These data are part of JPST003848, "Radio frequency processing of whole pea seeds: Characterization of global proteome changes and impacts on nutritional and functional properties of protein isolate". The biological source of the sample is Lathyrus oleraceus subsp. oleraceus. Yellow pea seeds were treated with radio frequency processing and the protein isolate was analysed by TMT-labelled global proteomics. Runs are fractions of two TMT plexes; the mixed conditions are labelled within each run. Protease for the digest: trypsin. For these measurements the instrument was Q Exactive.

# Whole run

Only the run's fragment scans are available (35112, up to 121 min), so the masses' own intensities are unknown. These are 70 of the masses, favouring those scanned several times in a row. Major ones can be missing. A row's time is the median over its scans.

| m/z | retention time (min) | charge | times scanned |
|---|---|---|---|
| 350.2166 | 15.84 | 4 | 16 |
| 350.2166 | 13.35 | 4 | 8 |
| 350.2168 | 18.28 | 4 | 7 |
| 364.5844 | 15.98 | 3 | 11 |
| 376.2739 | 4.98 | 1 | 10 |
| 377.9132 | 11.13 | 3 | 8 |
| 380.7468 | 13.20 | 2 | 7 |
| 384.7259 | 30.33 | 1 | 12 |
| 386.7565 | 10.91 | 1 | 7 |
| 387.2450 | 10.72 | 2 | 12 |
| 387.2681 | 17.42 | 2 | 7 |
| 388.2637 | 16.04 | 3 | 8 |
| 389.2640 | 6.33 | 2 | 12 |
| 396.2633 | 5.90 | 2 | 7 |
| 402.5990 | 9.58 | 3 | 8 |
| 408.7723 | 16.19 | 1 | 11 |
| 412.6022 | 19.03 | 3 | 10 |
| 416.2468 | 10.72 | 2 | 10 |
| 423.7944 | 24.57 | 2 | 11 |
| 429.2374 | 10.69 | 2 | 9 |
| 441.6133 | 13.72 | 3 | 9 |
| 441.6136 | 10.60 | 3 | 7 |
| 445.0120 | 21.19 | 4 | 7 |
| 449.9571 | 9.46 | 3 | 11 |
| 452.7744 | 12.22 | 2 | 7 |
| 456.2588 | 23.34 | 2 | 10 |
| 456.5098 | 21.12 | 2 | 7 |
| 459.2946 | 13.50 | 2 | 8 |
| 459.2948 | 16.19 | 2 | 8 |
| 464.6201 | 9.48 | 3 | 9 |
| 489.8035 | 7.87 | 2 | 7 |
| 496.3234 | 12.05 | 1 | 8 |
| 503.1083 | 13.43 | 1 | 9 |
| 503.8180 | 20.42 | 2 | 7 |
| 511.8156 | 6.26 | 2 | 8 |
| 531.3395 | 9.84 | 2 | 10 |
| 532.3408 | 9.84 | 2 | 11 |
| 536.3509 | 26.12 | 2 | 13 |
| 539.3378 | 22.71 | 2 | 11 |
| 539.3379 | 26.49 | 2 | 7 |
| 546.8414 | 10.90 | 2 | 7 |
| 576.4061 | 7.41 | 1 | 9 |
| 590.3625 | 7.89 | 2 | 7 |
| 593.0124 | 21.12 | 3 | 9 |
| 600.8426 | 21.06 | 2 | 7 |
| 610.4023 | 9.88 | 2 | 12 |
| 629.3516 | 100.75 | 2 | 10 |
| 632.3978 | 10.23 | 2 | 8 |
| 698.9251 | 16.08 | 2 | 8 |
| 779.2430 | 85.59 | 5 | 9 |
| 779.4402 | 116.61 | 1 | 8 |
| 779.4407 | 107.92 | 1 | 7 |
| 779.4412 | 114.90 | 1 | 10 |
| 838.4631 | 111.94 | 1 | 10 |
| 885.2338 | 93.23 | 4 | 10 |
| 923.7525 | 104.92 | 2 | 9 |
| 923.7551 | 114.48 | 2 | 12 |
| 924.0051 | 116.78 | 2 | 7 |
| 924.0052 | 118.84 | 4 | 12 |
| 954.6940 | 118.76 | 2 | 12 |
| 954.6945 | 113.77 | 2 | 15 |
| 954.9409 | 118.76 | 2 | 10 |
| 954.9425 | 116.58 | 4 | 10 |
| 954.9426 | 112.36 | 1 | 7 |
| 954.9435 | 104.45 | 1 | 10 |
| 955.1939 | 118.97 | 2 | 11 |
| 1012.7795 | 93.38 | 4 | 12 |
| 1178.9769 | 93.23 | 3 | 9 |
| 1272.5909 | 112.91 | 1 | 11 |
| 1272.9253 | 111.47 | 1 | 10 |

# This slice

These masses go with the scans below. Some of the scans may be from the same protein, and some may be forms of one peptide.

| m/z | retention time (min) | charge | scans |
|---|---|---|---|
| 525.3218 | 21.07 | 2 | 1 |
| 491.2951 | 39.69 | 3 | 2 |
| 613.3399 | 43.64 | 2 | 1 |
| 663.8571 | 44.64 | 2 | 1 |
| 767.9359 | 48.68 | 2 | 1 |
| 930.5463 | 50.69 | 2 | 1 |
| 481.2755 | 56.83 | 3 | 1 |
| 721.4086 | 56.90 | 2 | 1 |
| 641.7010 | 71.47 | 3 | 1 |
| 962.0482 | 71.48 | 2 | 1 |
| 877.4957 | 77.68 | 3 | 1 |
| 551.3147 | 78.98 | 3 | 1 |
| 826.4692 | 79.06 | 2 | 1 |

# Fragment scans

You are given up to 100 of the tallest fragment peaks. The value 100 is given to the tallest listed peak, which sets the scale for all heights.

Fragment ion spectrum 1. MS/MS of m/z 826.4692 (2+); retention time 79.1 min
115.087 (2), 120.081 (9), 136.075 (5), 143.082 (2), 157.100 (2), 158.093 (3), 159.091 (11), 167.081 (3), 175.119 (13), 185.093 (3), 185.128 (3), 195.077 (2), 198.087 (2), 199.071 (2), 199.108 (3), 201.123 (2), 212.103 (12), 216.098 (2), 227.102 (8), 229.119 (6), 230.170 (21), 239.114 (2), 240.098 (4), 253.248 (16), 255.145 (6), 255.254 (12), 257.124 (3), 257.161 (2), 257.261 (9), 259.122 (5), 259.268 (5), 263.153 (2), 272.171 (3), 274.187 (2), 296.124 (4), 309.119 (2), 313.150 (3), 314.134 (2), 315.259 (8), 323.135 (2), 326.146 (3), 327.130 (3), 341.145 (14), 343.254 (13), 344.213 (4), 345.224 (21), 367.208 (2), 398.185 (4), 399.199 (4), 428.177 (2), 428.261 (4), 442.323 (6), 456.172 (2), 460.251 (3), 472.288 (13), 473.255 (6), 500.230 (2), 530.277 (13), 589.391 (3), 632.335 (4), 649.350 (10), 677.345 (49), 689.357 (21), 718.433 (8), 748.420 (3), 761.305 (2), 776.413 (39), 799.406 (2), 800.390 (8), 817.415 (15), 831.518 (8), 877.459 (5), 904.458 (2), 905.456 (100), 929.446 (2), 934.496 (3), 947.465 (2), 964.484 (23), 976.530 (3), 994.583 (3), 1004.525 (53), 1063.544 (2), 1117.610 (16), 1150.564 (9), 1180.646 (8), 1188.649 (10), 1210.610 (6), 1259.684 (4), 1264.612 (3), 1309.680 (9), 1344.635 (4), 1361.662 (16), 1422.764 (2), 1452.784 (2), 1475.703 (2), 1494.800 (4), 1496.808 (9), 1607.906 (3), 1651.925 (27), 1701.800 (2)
Matched peaks: y1 = 175.119, y2 = 272.171, y4 = 472.288, y8 = 934.496, y9 = 1063.544, y10 = 1210.610, y11 = 1309.680, b1 = 343.254, b2 = 442.323, b3 = 589.391, b4 = 718.433, b5 = 831.518, b6 = 994.583, b8 = 1180.646, y1-NH3 = 158.093, y2-NH3 = 255.145, a1 = 315.259, precursor = 1651.925, immonium F = 120.081, immonium Y = 136.075, tag ion = 230.170
Call: [TMT6plex]-IVFELYADVTPR, secure
From: Peptidyl-prolyl cis-trans isomerase (KIW84_074055, A0A9D4VQB0)
Probable co-eluting peptide: [TMT6plex]-NEGFVEVLAAQQSPENPNWFQGTADAVR (4+, m/z 826.66): y2 = 274.187, y3 = 345.224, y4 = 460.251, b2 = 473.255, b3 = 530.277, y6 = 632.335, b4 = 677.345, y7 = 689.357, b5 = 776.413, y8 = 817.415, b6 = 905.456, y9 = 964.484, b7 = 1004.525, b8 = 1117.610, y10 = 1150.564, b9 = 1188.649, b10 = 1259.684, y11 = 1264.612, y12 = 1361.662, y13 = 1475.703, y15 = 1701.800

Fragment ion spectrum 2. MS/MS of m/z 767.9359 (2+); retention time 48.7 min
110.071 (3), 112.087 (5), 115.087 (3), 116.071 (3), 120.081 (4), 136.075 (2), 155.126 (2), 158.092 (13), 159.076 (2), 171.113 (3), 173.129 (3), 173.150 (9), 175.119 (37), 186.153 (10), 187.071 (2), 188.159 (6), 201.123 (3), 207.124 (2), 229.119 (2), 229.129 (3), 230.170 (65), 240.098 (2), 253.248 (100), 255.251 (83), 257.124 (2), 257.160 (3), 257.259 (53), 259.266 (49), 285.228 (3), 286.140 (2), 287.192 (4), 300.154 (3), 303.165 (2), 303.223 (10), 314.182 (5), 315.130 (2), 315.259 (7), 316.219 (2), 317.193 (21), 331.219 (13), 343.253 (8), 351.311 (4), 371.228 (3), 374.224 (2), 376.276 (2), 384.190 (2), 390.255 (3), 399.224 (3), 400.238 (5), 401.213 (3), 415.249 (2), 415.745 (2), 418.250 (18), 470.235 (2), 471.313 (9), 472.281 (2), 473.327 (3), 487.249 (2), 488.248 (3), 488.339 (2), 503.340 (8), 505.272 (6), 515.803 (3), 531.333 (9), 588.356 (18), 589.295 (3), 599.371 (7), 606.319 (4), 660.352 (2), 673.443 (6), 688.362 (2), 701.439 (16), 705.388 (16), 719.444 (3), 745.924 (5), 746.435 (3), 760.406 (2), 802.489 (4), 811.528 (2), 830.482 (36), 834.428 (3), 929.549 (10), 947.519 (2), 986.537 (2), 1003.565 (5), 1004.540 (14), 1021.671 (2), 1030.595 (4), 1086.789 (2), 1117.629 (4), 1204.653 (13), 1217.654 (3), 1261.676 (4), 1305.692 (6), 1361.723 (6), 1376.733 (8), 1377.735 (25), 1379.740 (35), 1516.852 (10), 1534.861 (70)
Matched peaks: y1 = 175.119, y5 = 505.272, y6 = 606.319, y7 = 705.388, y8 = 834.428, y9 = 947.519, y10 = 1004.540, b1 = 331.219, b2 = 418.250, b3 = 531.333, b4 = 588.356, b5 = 701.439, b6 = 830.482, b7 = 929.549, b8 = 1030.595, b9 = 1117.629, b10 = 1204.653, b11 = 1261.676, y1-NH3 = 158.092, y2-NH3 = 257.160, y3-NH3 = 314.182, y4-NH3 = 401.213, y5-NH3 = 488.248, y6-NH3 = 589.295, y7-NH3 = 688.362, b2-H2O = 400.238, a1 = 303.223, a2 = 390.255, a3 = 503.340, a5 = 673.443, a6 = 802.489, precursor = 1534.861, internal GLE = 300.154, internal SIGL = 371.228, internal GLEV = 399.224, immonium R-NH3 = 112.087, tag ion = 230.170
Call: [TMT6plex]-TSIGLEVTSSGVR, secure
From: Uncharacterized protein (KIW84_043896, A0A9D4XIS5)

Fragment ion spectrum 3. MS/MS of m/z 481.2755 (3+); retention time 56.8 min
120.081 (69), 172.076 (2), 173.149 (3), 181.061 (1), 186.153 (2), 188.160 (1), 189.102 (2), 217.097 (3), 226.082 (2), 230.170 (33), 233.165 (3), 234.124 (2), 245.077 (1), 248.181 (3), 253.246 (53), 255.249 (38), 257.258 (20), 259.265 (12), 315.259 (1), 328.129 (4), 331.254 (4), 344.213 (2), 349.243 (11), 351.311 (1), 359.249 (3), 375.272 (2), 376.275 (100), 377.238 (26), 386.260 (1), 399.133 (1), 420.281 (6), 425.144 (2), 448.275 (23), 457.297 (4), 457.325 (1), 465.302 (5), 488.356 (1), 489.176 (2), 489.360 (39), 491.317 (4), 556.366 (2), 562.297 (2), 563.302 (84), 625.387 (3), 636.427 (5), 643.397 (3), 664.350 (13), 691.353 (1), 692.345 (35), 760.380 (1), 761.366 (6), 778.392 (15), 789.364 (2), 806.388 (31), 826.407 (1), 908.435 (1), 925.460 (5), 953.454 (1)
Matched peaks: y1 = 376.275, y2 = 489.360, y3 = 636.427, b1 = 377.238, b2 = 448.275, b3 = 563.302, b4 = 692.345, b5 = 806.388, b6 = 953.454, y1-NH3 = 359.249, b5-NH3 = 789.364, a1 = 349.243, a2 = 420.281, a4 = 664.350, a5 = 778.392, a6 = 925.460, internal DE = 245.077, immonium F = 120.081, tag ion = 230.170
Call: [TMT6plex]-FADENFIK[TMT6plex], secure
From: Peptidyl-prolyl cis-trans isomerase (KIW84_074055, A0A9D4VQB0)

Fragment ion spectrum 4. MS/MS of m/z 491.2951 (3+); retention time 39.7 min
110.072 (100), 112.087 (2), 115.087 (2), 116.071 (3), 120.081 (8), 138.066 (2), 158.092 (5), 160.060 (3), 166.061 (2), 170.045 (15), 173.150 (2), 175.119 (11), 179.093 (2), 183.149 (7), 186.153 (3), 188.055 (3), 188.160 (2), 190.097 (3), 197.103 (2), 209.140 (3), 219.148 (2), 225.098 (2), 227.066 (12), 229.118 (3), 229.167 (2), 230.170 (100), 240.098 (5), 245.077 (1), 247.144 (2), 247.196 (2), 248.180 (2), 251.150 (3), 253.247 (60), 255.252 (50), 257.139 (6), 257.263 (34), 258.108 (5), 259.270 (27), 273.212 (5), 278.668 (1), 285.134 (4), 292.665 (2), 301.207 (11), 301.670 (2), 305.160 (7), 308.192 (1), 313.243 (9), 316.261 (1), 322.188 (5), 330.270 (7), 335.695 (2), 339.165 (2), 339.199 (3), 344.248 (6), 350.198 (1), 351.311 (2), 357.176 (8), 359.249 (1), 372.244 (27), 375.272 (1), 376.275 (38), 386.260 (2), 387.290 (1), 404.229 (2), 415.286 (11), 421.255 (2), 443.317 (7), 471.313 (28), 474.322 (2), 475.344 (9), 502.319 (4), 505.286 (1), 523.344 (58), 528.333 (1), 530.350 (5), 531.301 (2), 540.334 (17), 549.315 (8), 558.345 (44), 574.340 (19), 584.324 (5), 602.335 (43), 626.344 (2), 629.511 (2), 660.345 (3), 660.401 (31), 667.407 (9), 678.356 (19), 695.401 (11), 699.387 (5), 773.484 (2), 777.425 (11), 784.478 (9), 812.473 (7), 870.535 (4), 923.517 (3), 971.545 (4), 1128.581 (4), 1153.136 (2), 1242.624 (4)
Matched peaks: y1 = 376.275, y2 = 523.344, y3 = 660.401, y4 = 773.484, y5 = 870.535, b3 = 602.335, b3^2+ = 301.670, b4 = 699.387, b4^2+ = 350.198, b5 = 812.473, y1-NH3 = 359.249, y3-NH3^2+ = 322.188, b3-H2O = 584.324, b3-H2O^2+ = 292.665, a3 = 574.340, a5 = 784.478, immonium H = 110.072, immonium F = 120.081, tag ion = 230.170
Call: [TMT6plex]-SGK[Succinyl]PLHFK[TMT6plex], probable
From: Peptidyl-prolyl cis-trans isomerase (KIW84_074055, A0A9D4VQB0)

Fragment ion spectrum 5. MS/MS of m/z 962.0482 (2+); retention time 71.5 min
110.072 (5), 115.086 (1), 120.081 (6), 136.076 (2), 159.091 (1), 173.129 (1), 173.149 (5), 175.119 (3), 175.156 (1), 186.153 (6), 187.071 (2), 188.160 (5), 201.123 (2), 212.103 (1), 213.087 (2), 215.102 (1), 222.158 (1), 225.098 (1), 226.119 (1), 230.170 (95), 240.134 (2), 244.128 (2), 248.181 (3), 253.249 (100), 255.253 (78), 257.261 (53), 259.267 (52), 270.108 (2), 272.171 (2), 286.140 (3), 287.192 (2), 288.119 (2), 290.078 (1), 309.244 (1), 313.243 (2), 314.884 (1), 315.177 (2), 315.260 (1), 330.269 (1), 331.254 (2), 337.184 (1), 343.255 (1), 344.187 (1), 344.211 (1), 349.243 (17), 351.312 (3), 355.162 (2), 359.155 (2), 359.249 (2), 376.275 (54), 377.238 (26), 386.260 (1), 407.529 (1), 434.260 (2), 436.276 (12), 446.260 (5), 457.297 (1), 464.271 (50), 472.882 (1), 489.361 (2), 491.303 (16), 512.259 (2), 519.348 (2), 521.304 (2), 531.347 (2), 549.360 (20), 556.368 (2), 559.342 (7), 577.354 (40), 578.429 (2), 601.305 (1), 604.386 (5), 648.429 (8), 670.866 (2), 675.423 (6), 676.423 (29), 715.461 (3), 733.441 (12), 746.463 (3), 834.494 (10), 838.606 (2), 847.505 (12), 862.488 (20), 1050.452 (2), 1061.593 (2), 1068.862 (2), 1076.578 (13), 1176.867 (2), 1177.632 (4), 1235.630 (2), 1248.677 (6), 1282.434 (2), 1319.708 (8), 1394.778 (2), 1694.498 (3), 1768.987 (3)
Matched peaks: y1 = 376.275, y2 = 491.303, y3 = 604.386, y4 = 675.423, y5 = 746.463, y6 = 847.505, y8 = 1061.593, b1 = 377.238, b2 = 464.271, b3 = 577.354, b4 = 676.423, b5 = 733.441, b6 = 862.488, b8 = 1076.578, b9 = 1177.632, b10 = 1248.677, b11 = 1319.708, y1-NH3 = 359.249, b2-H2O = 446.260, b3-H2O = 559.342, a1 = 349.243, a2 = 436.276, a3 = 549.360, a4 = 648.429, a6 = 834.494, internal SL-CO = 173.129, internal GE = 187.071, internal SL = 201.123, internal VD = 215.102, internal TAA-H2O = 226.119, internal TAA = 244.128, internal DTA-H2O = 270.108, internal VGE = 286.140, internal DTA = 288.119, internal DTAA = 359.155, immonium F = 120.081, tag ion = 230.170
Call: [TMT6plex]-FSLVGEVDTAAIDK[TMT6plex], secure
From: Uncharacterized protein (KIW84_043896, A0A9D4XIS5)

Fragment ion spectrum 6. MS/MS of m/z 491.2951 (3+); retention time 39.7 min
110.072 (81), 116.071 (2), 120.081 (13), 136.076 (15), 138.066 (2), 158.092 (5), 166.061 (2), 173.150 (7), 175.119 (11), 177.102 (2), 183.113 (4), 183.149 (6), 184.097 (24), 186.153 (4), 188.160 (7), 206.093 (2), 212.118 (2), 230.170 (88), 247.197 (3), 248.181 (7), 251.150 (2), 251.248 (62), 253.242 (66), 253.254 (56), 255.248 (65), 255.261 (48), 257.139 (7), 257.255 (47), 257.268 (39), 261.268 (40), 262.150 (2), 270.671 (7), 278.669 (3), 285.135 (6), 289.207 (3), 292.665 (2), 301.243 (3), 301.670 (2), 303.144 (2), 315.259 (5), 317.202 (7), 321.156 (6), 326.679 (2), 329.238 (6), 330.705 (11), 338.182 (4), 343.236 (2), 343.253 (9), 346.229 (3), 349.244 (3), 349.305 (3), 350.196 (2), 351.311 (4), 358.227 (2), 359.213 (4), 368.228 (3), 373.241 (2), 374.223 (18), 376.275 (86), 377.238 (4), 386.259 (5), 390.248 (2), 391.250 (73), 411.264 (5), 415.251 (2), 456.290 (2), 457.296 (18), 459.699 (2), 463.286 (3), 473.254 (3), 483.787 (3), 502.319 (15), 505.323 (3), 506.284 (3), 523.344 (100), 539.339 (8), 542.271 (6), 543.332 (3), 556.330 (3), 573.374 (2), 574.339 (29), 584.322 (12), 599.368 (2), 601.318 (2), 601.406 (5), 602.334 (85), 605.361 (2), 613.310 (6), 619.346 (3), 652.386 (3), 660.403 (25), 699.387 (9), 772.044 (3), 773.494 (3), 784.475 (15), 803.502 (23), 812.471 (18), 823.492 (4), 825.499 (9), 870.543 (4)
Same precursor as scan 4 and at about the same time. Recurring here: scan 4's b4, b4^2+, b5, y1, y2, y3, y4 and y5.
Matched peaks: y1 = 376.275, y2 = 523.344, y3 = 660.403, y3^2+ = 330.705, y4 = 773.494, y5 = 870.543, b1 = 317.202, b2 = 374.223, b3 = 602.334, b3^2+ = 301.670, b4 = 699.387, b4^2+ = 350.196, b5 = 812.471, b3-H2O = 584.322, b3-H2O^2+ = 292.665, a1 = 289.207, a2 = 346.229, a3 = 574.339, a5 = 784.475, immonium H = 110.072, immonium F = 120.081, tag ion = 230.170
Call: [TMT6plex]-SGK[Succinyl]PLHFK[TMT6plex], probable
From: Peptidyl-prolyl cis-trans isomerase (KIW84_074055, A0A9D4VQB0)

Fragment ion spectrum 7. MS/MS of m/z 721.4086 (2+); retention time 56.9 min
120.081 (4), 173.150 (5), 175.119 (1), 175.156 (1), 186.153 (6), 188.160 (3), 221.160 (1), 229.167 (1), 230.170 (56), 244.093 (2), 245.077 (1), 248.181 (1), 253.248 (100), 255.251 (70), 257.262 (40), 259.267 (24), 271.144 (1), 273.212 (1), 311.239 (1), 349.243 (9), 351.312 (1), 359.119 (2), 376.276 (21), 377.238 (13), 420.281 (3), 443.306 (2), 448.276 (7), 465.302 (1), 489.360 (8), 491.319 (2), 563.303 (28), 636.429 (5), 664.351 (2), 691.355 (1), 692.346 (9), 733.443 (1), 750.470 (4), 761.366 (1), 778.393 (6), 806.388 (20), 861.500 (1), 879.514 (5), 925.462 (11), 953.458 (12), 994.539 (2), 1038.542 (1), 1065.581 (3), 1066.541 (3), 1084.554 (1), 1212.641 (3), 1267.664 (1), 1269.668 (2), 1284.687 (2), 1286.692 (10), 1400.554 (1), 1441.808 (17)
The same neutral mass as scan 3, in a different charge state and at about the same time. The peaks in common include scan 3's b2, b3, b4, b5, b6, y1, y2 and y3.
Matched peaks: y1 = 376.276, y2 = 489.360, y3 = 636.429, y4 = 750.470, y5 = 879.514, y6 = 994.539, y7 = 1065.581, b1 = 377.238, b2 = 448.276, b3 = 563.303, b4 = 692.346, b5 = 806.388, b6 = 953.458, b7 = 1066.541, y4-NH3 = 733.443, y5-H2O = 861.500, a1 = 349.243, a2 = 420.281, a4 = 664.351, a5 = 778.393, a6 = 925.462, a7 = 1038.542, precursor = 1441.808, internal DEN = 359.119, immonium F = 120.081, tag ion = 230.170
Call: [TMT6plex]-FADENFIK[TMT6plex], secure
From: Peptidyl-prolyl cis-trans isomerase (KIW84_074055, A0A9D4VQB0)

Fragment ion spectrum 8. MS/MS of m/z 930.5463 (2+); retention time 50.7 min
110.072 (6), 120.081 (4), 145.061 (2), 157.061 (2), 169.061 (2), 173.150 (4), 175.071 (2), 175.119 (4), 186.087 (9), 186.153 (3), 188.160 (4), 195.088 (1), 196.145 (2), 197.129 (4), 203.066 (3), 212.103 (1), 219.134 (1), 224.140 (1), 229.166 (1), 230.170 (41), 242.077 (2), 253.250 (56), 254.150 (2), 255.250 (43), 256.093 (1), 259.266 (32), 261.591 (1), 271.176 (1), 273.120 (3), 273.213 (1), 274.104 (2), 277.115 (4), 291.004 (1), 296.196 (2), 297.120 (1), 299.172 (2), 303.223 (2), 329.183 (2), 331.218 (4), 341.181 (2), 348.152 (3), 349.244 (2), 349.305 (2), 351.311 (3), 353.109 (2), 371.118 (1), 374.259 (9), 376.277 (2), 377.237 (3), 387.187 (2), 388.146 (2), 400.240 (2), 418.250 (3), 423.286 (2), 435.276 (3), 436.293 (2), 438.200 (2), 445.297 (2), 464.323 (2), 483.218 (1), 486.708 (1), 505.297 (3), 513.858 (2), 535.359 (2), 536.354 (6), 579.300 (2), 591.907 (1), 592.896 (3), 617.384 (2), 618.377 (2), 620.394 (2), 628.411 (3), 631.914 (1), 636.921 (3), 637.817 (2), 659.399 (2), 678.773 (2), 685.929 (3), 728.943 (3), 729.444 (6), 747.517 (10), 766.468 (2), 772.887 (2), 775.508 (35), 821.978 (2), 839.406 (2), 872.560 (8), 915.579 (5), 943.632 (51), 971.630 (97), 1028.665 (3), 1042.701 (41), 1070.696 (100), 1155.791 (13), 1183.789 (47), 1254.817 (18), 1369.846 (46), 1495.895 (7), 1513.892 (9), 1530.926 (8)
Matched peaks: y2 = 219.134, b1 = 331.218, b2 = 418.250, b3 = 775.508, b4 = 872.560, b5 = 971.630, b6 = 1070.696, b7 = 1183.789, b8 = 1254.817, b9 = 1369.846, b10^2+ = 728.943, b11 = 1513.892, y3-H2O = 329.183, y4-NH3 = 387.187, b2-H2O = 400.240, b11-H2O = 1495.895, a1 = 303.223, a3 = 747.517, a5 = 943.632, a6 = 1042.701, a7 = 1155.791, internal SG = 145.061, internal N[Deamidated]S-CO = 175.071, internal GQ = 186.087, internal PV = 197.129, internal N[Deamidated]S = 203.066, internal AN[Deamidated]S-H2O = 256.093, internal SGQ = 273.120, internal AN[Deamidated]S = 274.104, internal PVV = 296.196, internal GQL = 299.172, internal N[Deamidated]SGQ = 388.146, internal SK[TMT6plex] = 445.297, tag ion = 230.170
Call: [TMT6plex]-TSK[TMT6plex]PVVIAN[Deamidated]SGQLS, secure
From: Peptidyl-prolyl cis-trans isomerase (KIW84_074055, A0A9D4VQB0)

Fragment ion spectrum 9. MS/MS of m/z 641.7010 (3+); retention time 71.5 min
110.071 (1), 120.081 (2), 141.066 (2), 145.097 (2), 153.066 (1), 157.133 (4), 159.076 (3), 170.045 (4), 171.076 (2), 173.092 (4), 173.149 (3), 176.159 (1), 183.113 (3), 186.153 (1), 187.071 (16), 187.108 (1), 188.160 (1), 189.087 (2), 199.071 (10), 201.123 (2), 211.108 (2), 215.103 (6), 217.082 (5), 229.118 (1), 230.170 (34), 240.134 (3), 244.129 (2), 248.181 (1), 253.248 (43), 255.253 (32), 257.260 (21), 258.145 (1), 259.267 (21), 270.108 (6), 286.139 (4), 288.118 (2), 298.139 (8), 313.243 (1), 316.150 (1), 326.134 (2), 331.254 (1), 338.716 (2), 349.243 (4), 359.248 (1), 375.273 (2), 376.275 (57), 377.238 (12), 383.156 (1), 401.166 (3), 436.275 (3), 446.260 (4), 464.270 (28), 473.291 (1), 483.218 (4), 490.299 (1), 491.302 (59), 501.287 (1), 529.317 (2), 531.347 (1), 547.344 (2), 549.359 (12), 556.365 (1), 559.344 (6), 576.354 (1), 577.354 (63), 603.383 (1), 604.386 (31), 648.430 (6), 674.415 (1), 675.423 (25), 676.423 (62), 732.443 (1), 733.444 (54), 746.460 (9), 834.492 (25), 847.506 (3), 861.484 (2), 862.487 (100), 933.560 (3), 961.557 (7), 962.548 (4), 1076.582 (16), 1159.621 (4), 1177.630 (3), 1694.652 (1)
Same neutral mass as scan 5, in a different charge state and at about the same time. Shared peaks include scan 5's b8, b9, y1, y2, y3, y4, y5 and y6.
Matched peaks: y1 = 376.275, y2 = 491.302, y3 = 604.386, y4 = 675.423, y5 = 746.460, y6 = 847.506, b1 = 377.238, b2 = 464.270, b3 = 577.354, b4 = 676.423, b5 = 733.444, b6 = 862.487, b7 = 961.557, b8 = 1076.582, b9 = 1177.630, y1-NH3 = 359.248, y2-H2O = 473.291, b2-H2O = 446.260, b3-H2O = 559.344, b9-H2O = 1159.621, a1 = 349.243, a2 = 436.275, a3 = 549.359, a4 = 648.430, a6 = 834.492, a7 = 933.560, internal TA-CO = 145.097, internal GE-CO = 159.076, internal TA = 173.092, internal SL-H2O = 183.113, internal GE = 187.071, internal VD-CO = 187.108, internal DT-CO = 189.087, internal DT-H2O = 199.071, internal SL = 201.123, internal EV-H2O = 211.108, internal VD = 215.103, internal DT = 217.082, internal EV = 229.118, internal TAA = 244.129, internal DTA-H2O = 270.108, internal VGE = 286.139, internal DTA = 288.118, internal VDT-H2O = 298.139, internal VDT = 316.150, internal GEVD = 401.166, immonium F = 120.081, tag ion = 230.170
Call: [TMT6plex]-FSLVGEVDTAAIDK[TMT6plex], secure
From: Uncharacterized protein (KIW84_043896, A0A9D4XIS5)

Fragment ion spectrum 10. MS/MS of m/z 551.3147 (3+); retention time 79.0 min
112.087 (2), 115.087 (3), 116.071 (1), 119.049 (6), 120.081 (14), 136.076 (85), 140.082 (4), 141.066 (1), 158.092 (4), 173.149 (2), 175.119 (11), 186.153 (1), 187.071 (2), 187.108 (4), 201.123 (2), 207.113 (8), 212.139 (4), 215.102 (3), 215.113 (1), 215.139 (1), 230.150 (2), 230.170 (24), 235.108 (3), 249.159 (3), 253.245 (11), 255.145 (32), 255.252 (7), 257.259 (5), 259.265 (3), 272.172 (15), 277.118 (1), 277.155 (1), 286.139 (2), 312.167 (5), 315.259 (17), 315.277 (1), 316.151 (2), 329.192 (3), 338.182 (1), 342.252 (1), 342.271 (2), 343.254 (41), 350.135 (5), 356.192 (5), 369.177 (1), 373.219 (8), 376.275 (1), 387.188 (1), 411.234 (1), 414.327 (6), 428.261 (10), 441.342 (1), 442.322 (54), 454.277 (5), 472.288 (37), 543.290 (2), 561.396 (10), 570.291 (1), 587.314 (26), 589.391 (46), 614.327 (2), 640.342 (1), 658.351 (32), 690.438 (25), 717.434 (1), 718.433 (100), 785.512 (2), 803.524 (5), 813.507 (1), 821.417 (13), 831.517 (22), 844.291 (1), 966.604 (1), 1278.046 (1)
Same neutral mass as scan 1, in a different charge state and at about the same time. Recurring here: that scan's b1, b2, b3, b4, b5, y1, y2 and y4.
Matched peaks: y1 = 175.119, y2 = 272.172, y3 = 373.219, y4 = 472.288, y5 = 587.314, y6 = 658.351, y7 = 821.417, b1 = 343.254, b2 = 442.322, b3 = 589.391, b4 = 718.433, b5 = 831.517, y1-NH3 = 158.092, y2-NH3 = 255.145, y3-NH3 = 356.192, y4-H2O = 454.277, y5-NH3 = 570.291, y6-H2O = 640.342, b5-H2O = 813.507, a1 = 315.259, a2 = 414.327, a3 = 561.396, a4 = 690.438, a5 = 803.524, internal AD = 187.071, internal DV-CO = 187.108, internal VT = 201.123, internal YA-CO = 207.113, internal DV = 215.102, internal YA = 235.108, internal LY-CO = 249.159, internal FE = 277.118, internal LY = 277.155, internal ADV = 286.139, internal DVT = 316.151, internal YAD = 350.135, internal ADVT = 387.188, immonium R-NH3 = 112.087, immonium F = 120.081, immonium Y = 136.076, tag ion = 230.170
Call: [TMT6plex]-IVFELYADVTPR, secure
From: Peptidyl-prolyl cis-trans isomerase (KIW84_074055, A0A9D4VQB0)

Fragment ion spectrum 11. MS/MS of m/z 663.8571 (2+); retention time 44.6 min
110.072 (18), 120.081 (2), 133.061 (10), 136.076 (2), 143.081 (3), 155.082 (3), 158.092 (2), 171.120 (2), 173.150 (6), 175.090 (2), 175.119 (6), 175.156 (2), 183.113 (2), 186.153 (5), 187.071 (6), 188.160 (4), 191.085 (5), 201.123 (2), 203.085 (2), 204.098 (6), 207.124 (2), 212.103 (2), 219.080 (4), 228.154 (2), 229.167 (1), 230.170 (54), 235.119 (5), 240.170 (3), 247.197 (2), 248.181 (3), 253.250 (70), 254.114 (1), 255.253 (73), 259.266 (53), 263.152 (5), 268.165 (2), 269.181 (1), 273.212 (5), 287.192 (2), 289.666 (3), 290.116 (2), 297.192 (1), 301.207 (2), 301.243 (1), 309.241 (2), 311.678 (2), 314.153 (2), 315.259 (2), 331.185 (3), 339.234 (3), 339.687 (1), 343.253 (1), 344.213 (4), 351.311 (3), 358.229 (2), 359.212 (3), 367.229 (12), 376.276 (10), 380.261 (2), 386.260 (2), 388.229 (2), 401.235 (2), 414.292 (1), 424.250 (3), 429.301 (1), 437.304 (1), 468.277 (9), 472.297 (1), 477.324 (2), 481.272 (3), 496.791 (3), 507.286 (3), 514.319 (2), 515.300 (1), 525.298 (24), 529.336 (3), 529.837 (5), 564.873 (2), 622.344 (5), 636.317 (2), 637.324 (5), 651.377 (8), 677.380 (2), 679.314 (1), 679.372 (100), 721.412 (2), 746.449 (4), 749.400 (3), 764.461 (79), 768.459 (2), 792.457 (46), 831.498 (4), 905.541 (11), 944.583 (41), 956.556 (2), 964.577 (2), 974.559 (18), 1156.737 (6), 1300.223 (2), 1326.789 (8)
Matched peaks: y1 = 133.061, y2 = 204.098, b1 = 367.229, b2 = 468.277, b3 = 525.298, b5 = 679.372, b6 = 792.457, b7 = 905.541, b8^2+ = 496.791, y2-NH3 = 187.071, b3-H2O = 507.286, b5-H2O^2+ = 331.185, b8-H2O = 974.559, a1 = 339.234, a5 = 651.377, a6 = 764.461, internal GPG = 212.103, internal PGI = 268.165, internal SMA = 290.116, immonium H = 110.072, tag ion = 230.170
Call: [TMT6plex]-HTGPGILSMAN, secure
From: Peptidyl-prolyl cis-trans isomerase (KIW84_074055, A0A9D4VQB0)

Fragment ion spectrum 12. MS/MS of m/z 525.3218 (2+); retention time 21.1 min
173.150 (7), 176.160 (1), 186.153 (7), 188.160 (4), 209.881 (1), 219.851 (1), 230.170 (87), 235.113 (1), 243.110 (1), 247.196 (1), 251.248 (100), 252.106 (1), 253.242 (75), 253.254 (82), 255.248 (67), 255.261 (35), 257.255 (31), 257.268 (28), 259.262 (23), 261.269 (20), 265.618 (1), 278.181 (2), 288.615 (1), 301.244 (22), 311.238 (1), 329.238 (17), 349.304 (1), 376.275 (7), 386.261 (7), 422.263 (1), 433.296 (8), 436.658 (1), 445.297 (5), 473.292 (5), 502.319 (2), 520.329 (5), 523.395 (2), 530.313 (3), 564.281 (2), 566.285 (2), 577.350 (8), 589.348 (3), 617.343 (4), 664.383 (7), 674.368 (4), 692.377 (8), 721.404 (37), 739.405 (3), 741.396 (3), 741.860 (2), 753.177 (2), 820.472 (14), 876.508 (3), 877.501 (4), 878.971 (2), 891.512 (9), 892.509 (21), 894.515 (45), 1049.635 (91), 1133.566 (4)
Matched peaks: y1 = 376.275, y2 = 433.296, y3 = 520.329, y4 = 577.350, y5 = 664.383, y6 = 721.404, b1 = 329.238, b2 = 386.261, b3 = 473.292, b4 = 530.313, b5 = 617.343, b6 = 674.368, y3-H2O = 502.319, a1 = 301.244, a3 = 445.297, a5 = 589.348, precursor = 1049.635, tag ion = 230.170
Call: [TMT6plex]-VGSGSGK[TMT6plex], secure
From: Peptidyl-prolyl cis-trans isomerase (KIW84_074055, A0A9D4VQB0)

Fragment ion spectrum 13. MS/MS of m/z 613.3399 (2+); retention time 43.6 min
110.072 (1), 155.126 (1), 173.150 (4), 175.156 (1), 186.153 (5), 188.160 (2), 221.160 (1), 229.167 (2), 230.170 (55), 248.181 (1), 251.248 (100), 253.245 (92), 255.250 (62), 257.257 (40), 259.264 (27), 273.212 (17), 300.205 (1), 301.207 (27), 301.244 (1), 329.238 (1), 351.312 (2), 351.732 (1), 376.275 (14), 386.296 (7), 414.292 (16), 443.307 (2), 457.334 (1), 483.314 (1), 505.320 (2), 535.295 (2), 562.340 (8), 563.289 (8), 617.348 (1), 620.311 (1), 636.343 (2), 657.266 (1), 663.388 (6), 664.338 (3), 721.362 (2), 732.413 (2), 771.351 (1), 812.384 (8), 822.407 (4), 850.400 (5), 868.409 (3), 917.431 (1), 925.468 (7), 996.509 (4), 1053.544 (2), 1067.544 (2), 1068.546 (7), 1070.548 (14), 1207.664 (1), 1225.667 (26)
Matched peaks: y1 = 376.275, y2 = 505.320, y3 = 562.340, y4 = 663.388, y5 = 812.384, y6 = 925.468, b1 = 301.207, b2 = 414.292, b3 = 563.289, b4 = 664.338, b5 = 721.362, b6 = 850.400, a1 = 273.212, a2 = 386.296, a3 = 535.295, a4 = 636.343, a6 = 822.407, precursor = 1225.667, tag ion = 230.170
Call: [+229.1629]-ALC[+45.9877]TGEK[+229.1629], probable
From: Peptidyl-prolyl cis-trans isomerase (KIW84_074055, A0A9D4VQB0)

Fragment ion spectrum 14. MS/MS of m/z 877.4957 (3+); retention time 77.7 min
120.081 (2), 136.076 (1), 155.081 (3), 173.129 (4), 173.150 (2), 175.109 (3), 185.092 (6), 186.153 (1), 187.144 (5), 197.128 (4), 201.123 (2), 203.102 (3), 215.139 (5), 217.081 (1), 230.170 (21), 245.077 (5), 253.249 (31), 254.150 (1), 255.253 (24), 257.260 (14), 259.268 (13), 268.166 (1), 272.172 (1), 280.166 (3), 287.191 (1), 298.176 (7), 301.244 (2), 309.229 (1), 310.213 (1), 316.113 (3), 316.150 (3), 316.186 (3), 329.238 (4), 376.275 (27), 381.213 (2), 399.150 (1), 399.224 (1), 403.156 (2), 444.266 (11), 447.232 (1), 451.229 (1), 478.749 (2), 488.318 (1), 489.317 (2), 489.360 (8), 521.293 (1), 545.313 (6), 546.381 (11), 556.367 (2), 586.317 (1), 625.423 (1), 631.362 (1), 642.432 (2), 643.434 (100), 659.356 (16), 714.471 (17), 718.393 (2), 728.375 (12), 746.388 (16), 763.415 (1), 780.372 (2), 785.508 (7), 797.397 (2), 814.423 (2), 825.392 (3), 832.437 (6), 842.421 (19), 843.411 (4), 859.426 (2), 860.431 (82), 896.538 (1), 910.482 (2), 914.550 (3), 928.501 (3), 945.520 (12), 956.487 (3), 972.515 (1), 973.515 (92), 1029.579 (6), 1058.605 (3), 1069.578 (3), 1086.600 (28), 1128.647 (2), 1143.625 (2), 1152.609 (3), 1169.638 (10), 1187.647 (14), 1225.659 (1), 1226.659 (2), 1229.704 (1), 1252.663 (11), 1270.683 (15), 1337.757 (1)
Matched peaks: y1 = 376.275, y2 = 489.360, y3 = 546.381, y4 = 643.434, y5 = 714.471, y6 = 785.508, y7 = 914.550, y8 = 1029.579, y9 = 1128.647, y10 = 1229.704, b1 = 329.238, b2 = 444.266, b3 = 545.313, b4 = 659.356, b5 = 746.388, b6 = 860.431, b7 = 973.515, b8 = 1086.600, b9 = 1187.647, y4-H2O = 625.423, y7-H2O = 896.538, b5-H2O = 728.375, b6-H2O = 842.421, b6-NH3 = 843.411, b7-NH3 = 956.487, b8-NH3 = 1069.578, b9-H2O = 1169.638, b10-H2O = 1270.683, a1 = 301.244, a4 = 631.362, a5 = 718.393, a6 = 832.437, a7 = 945.520, a8 = 1058.605, internal PG = 155.081, internal TV-CO = 173.129, internal TT-CO = 175.109, internal TT-H2O = 185.092, internal LT-CO = 187.144, internal LT-H2O = 197.128, internal TV = 201.123, internal TT = 203.102, internal LT = 215.139, internal DT = 217.081, internal DE = 245.077, internal PGL = 268.166, internal LTT-H2O = 298.176, internal DEA = 316.113, internal TVD = 316.150, internal LTT = 316.186, tag ion = 230.170
Call: [TMT6plex]-VDTNSNLLTTITVDEAAPGLK[TMT6plex], secure
From: Uncharacterized protein (KIW84_043896, A0A9D4XIS5)

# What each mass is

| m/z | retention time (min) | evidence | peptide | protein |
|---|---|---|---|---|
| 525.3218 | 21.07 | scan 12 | [TMT6plex]-VGSGSGK[TMT6plex] | Peptidyl-prolyl cis-trans isomerase (A0A9D4VQB0) |
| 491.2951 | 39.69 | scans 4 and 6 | [TMT6plex]-SGK[Succinyl]PLHFK[TMT6plex] | Peptidyl-prolyl cis-trans isomerase (A0A9D4VQB0) |
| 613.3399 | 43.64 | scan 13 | [+229.1629]-ALC[+45.9877]TGEK[+229.1629] | Peptidyl-prolyl cis-trans isomerase (A0A9D4VQB0) |
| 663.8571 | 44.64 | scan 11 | [TMT6plex]-HTGPGILSMAN | Peptidyl-prolyl cis-trans isomerase (A0A9D4VQB0) |
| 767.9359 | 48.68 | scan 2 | [TMT6plex]-TSIGLEVTSSGVR | Uncharacterized protein (A0A9D4XIS5) |
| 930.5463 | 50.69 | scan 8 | [TMT6plex]-TSK[TMT6plex]PVVIAN[Deamidated]SGQLS | Peptidyl-prolyl cis-trans isomerase (A0A9D4VQB0) |
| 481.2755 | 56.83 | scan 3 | [TMT6plex]-FADENFIK[TMT6plex] | Peptidyl-prolyl cis-trans isomerase (A0A9D4VQB0) |
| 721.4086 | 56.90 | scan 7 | [TMT6plex]-FADENFIK[TMT6plex] | Peptidyl-prolyl cis-trans isomerase (A0A9D4VQB0) |
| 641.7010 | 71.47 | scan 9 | [TMT6plex]-FSLVGEVDTAAIDK[TMT6plex] | Uncharacterized protein (A0A9D4XIS5) |
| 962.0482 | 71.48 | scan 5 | [TMT6plex]-FSLVGEVDTAAIDK[TMT6plex] | Uncharacterized protein (A0A9D4XIS5) |
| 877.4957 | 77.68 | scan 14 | [TMT6plex]-VDTNSNLLTTITVDEAAPGLK[TMT6plex] | Uncharacterized protein (A0A9D4XIS5) |
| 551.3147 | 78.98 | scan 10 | [TMT6plex]-IVFELYADVTPR | Peptidyl-prolyl cis-trans isomerase (A0A9D4VQB0) |
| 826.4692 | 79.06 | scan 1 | [TMT6plex]-IVFELYADVTPR | Peptidyl-prolyl cis-trans isomerase (A0A9D4VQB0) |

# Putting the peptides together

- Scans 1, 3, 4, 6, 7, 8, 10, 11, 12 and 13: 7 peptides of Peptidyl-prolyl cis-trans isomerase (KIW84_074055, A0A9D4VQB0). These scans cover residues 20-31, 38-44, 49-56, 90-97, 99-109 and 152-172 of its 172 residues.
- Scans 2, 5, 9 and 14: 3 peptides of Uncharacterized protein (KIW84_043896, A0A9D4XIS5). These scans cover residues 35-47, 71-91 and 251-264 of its 276 residues.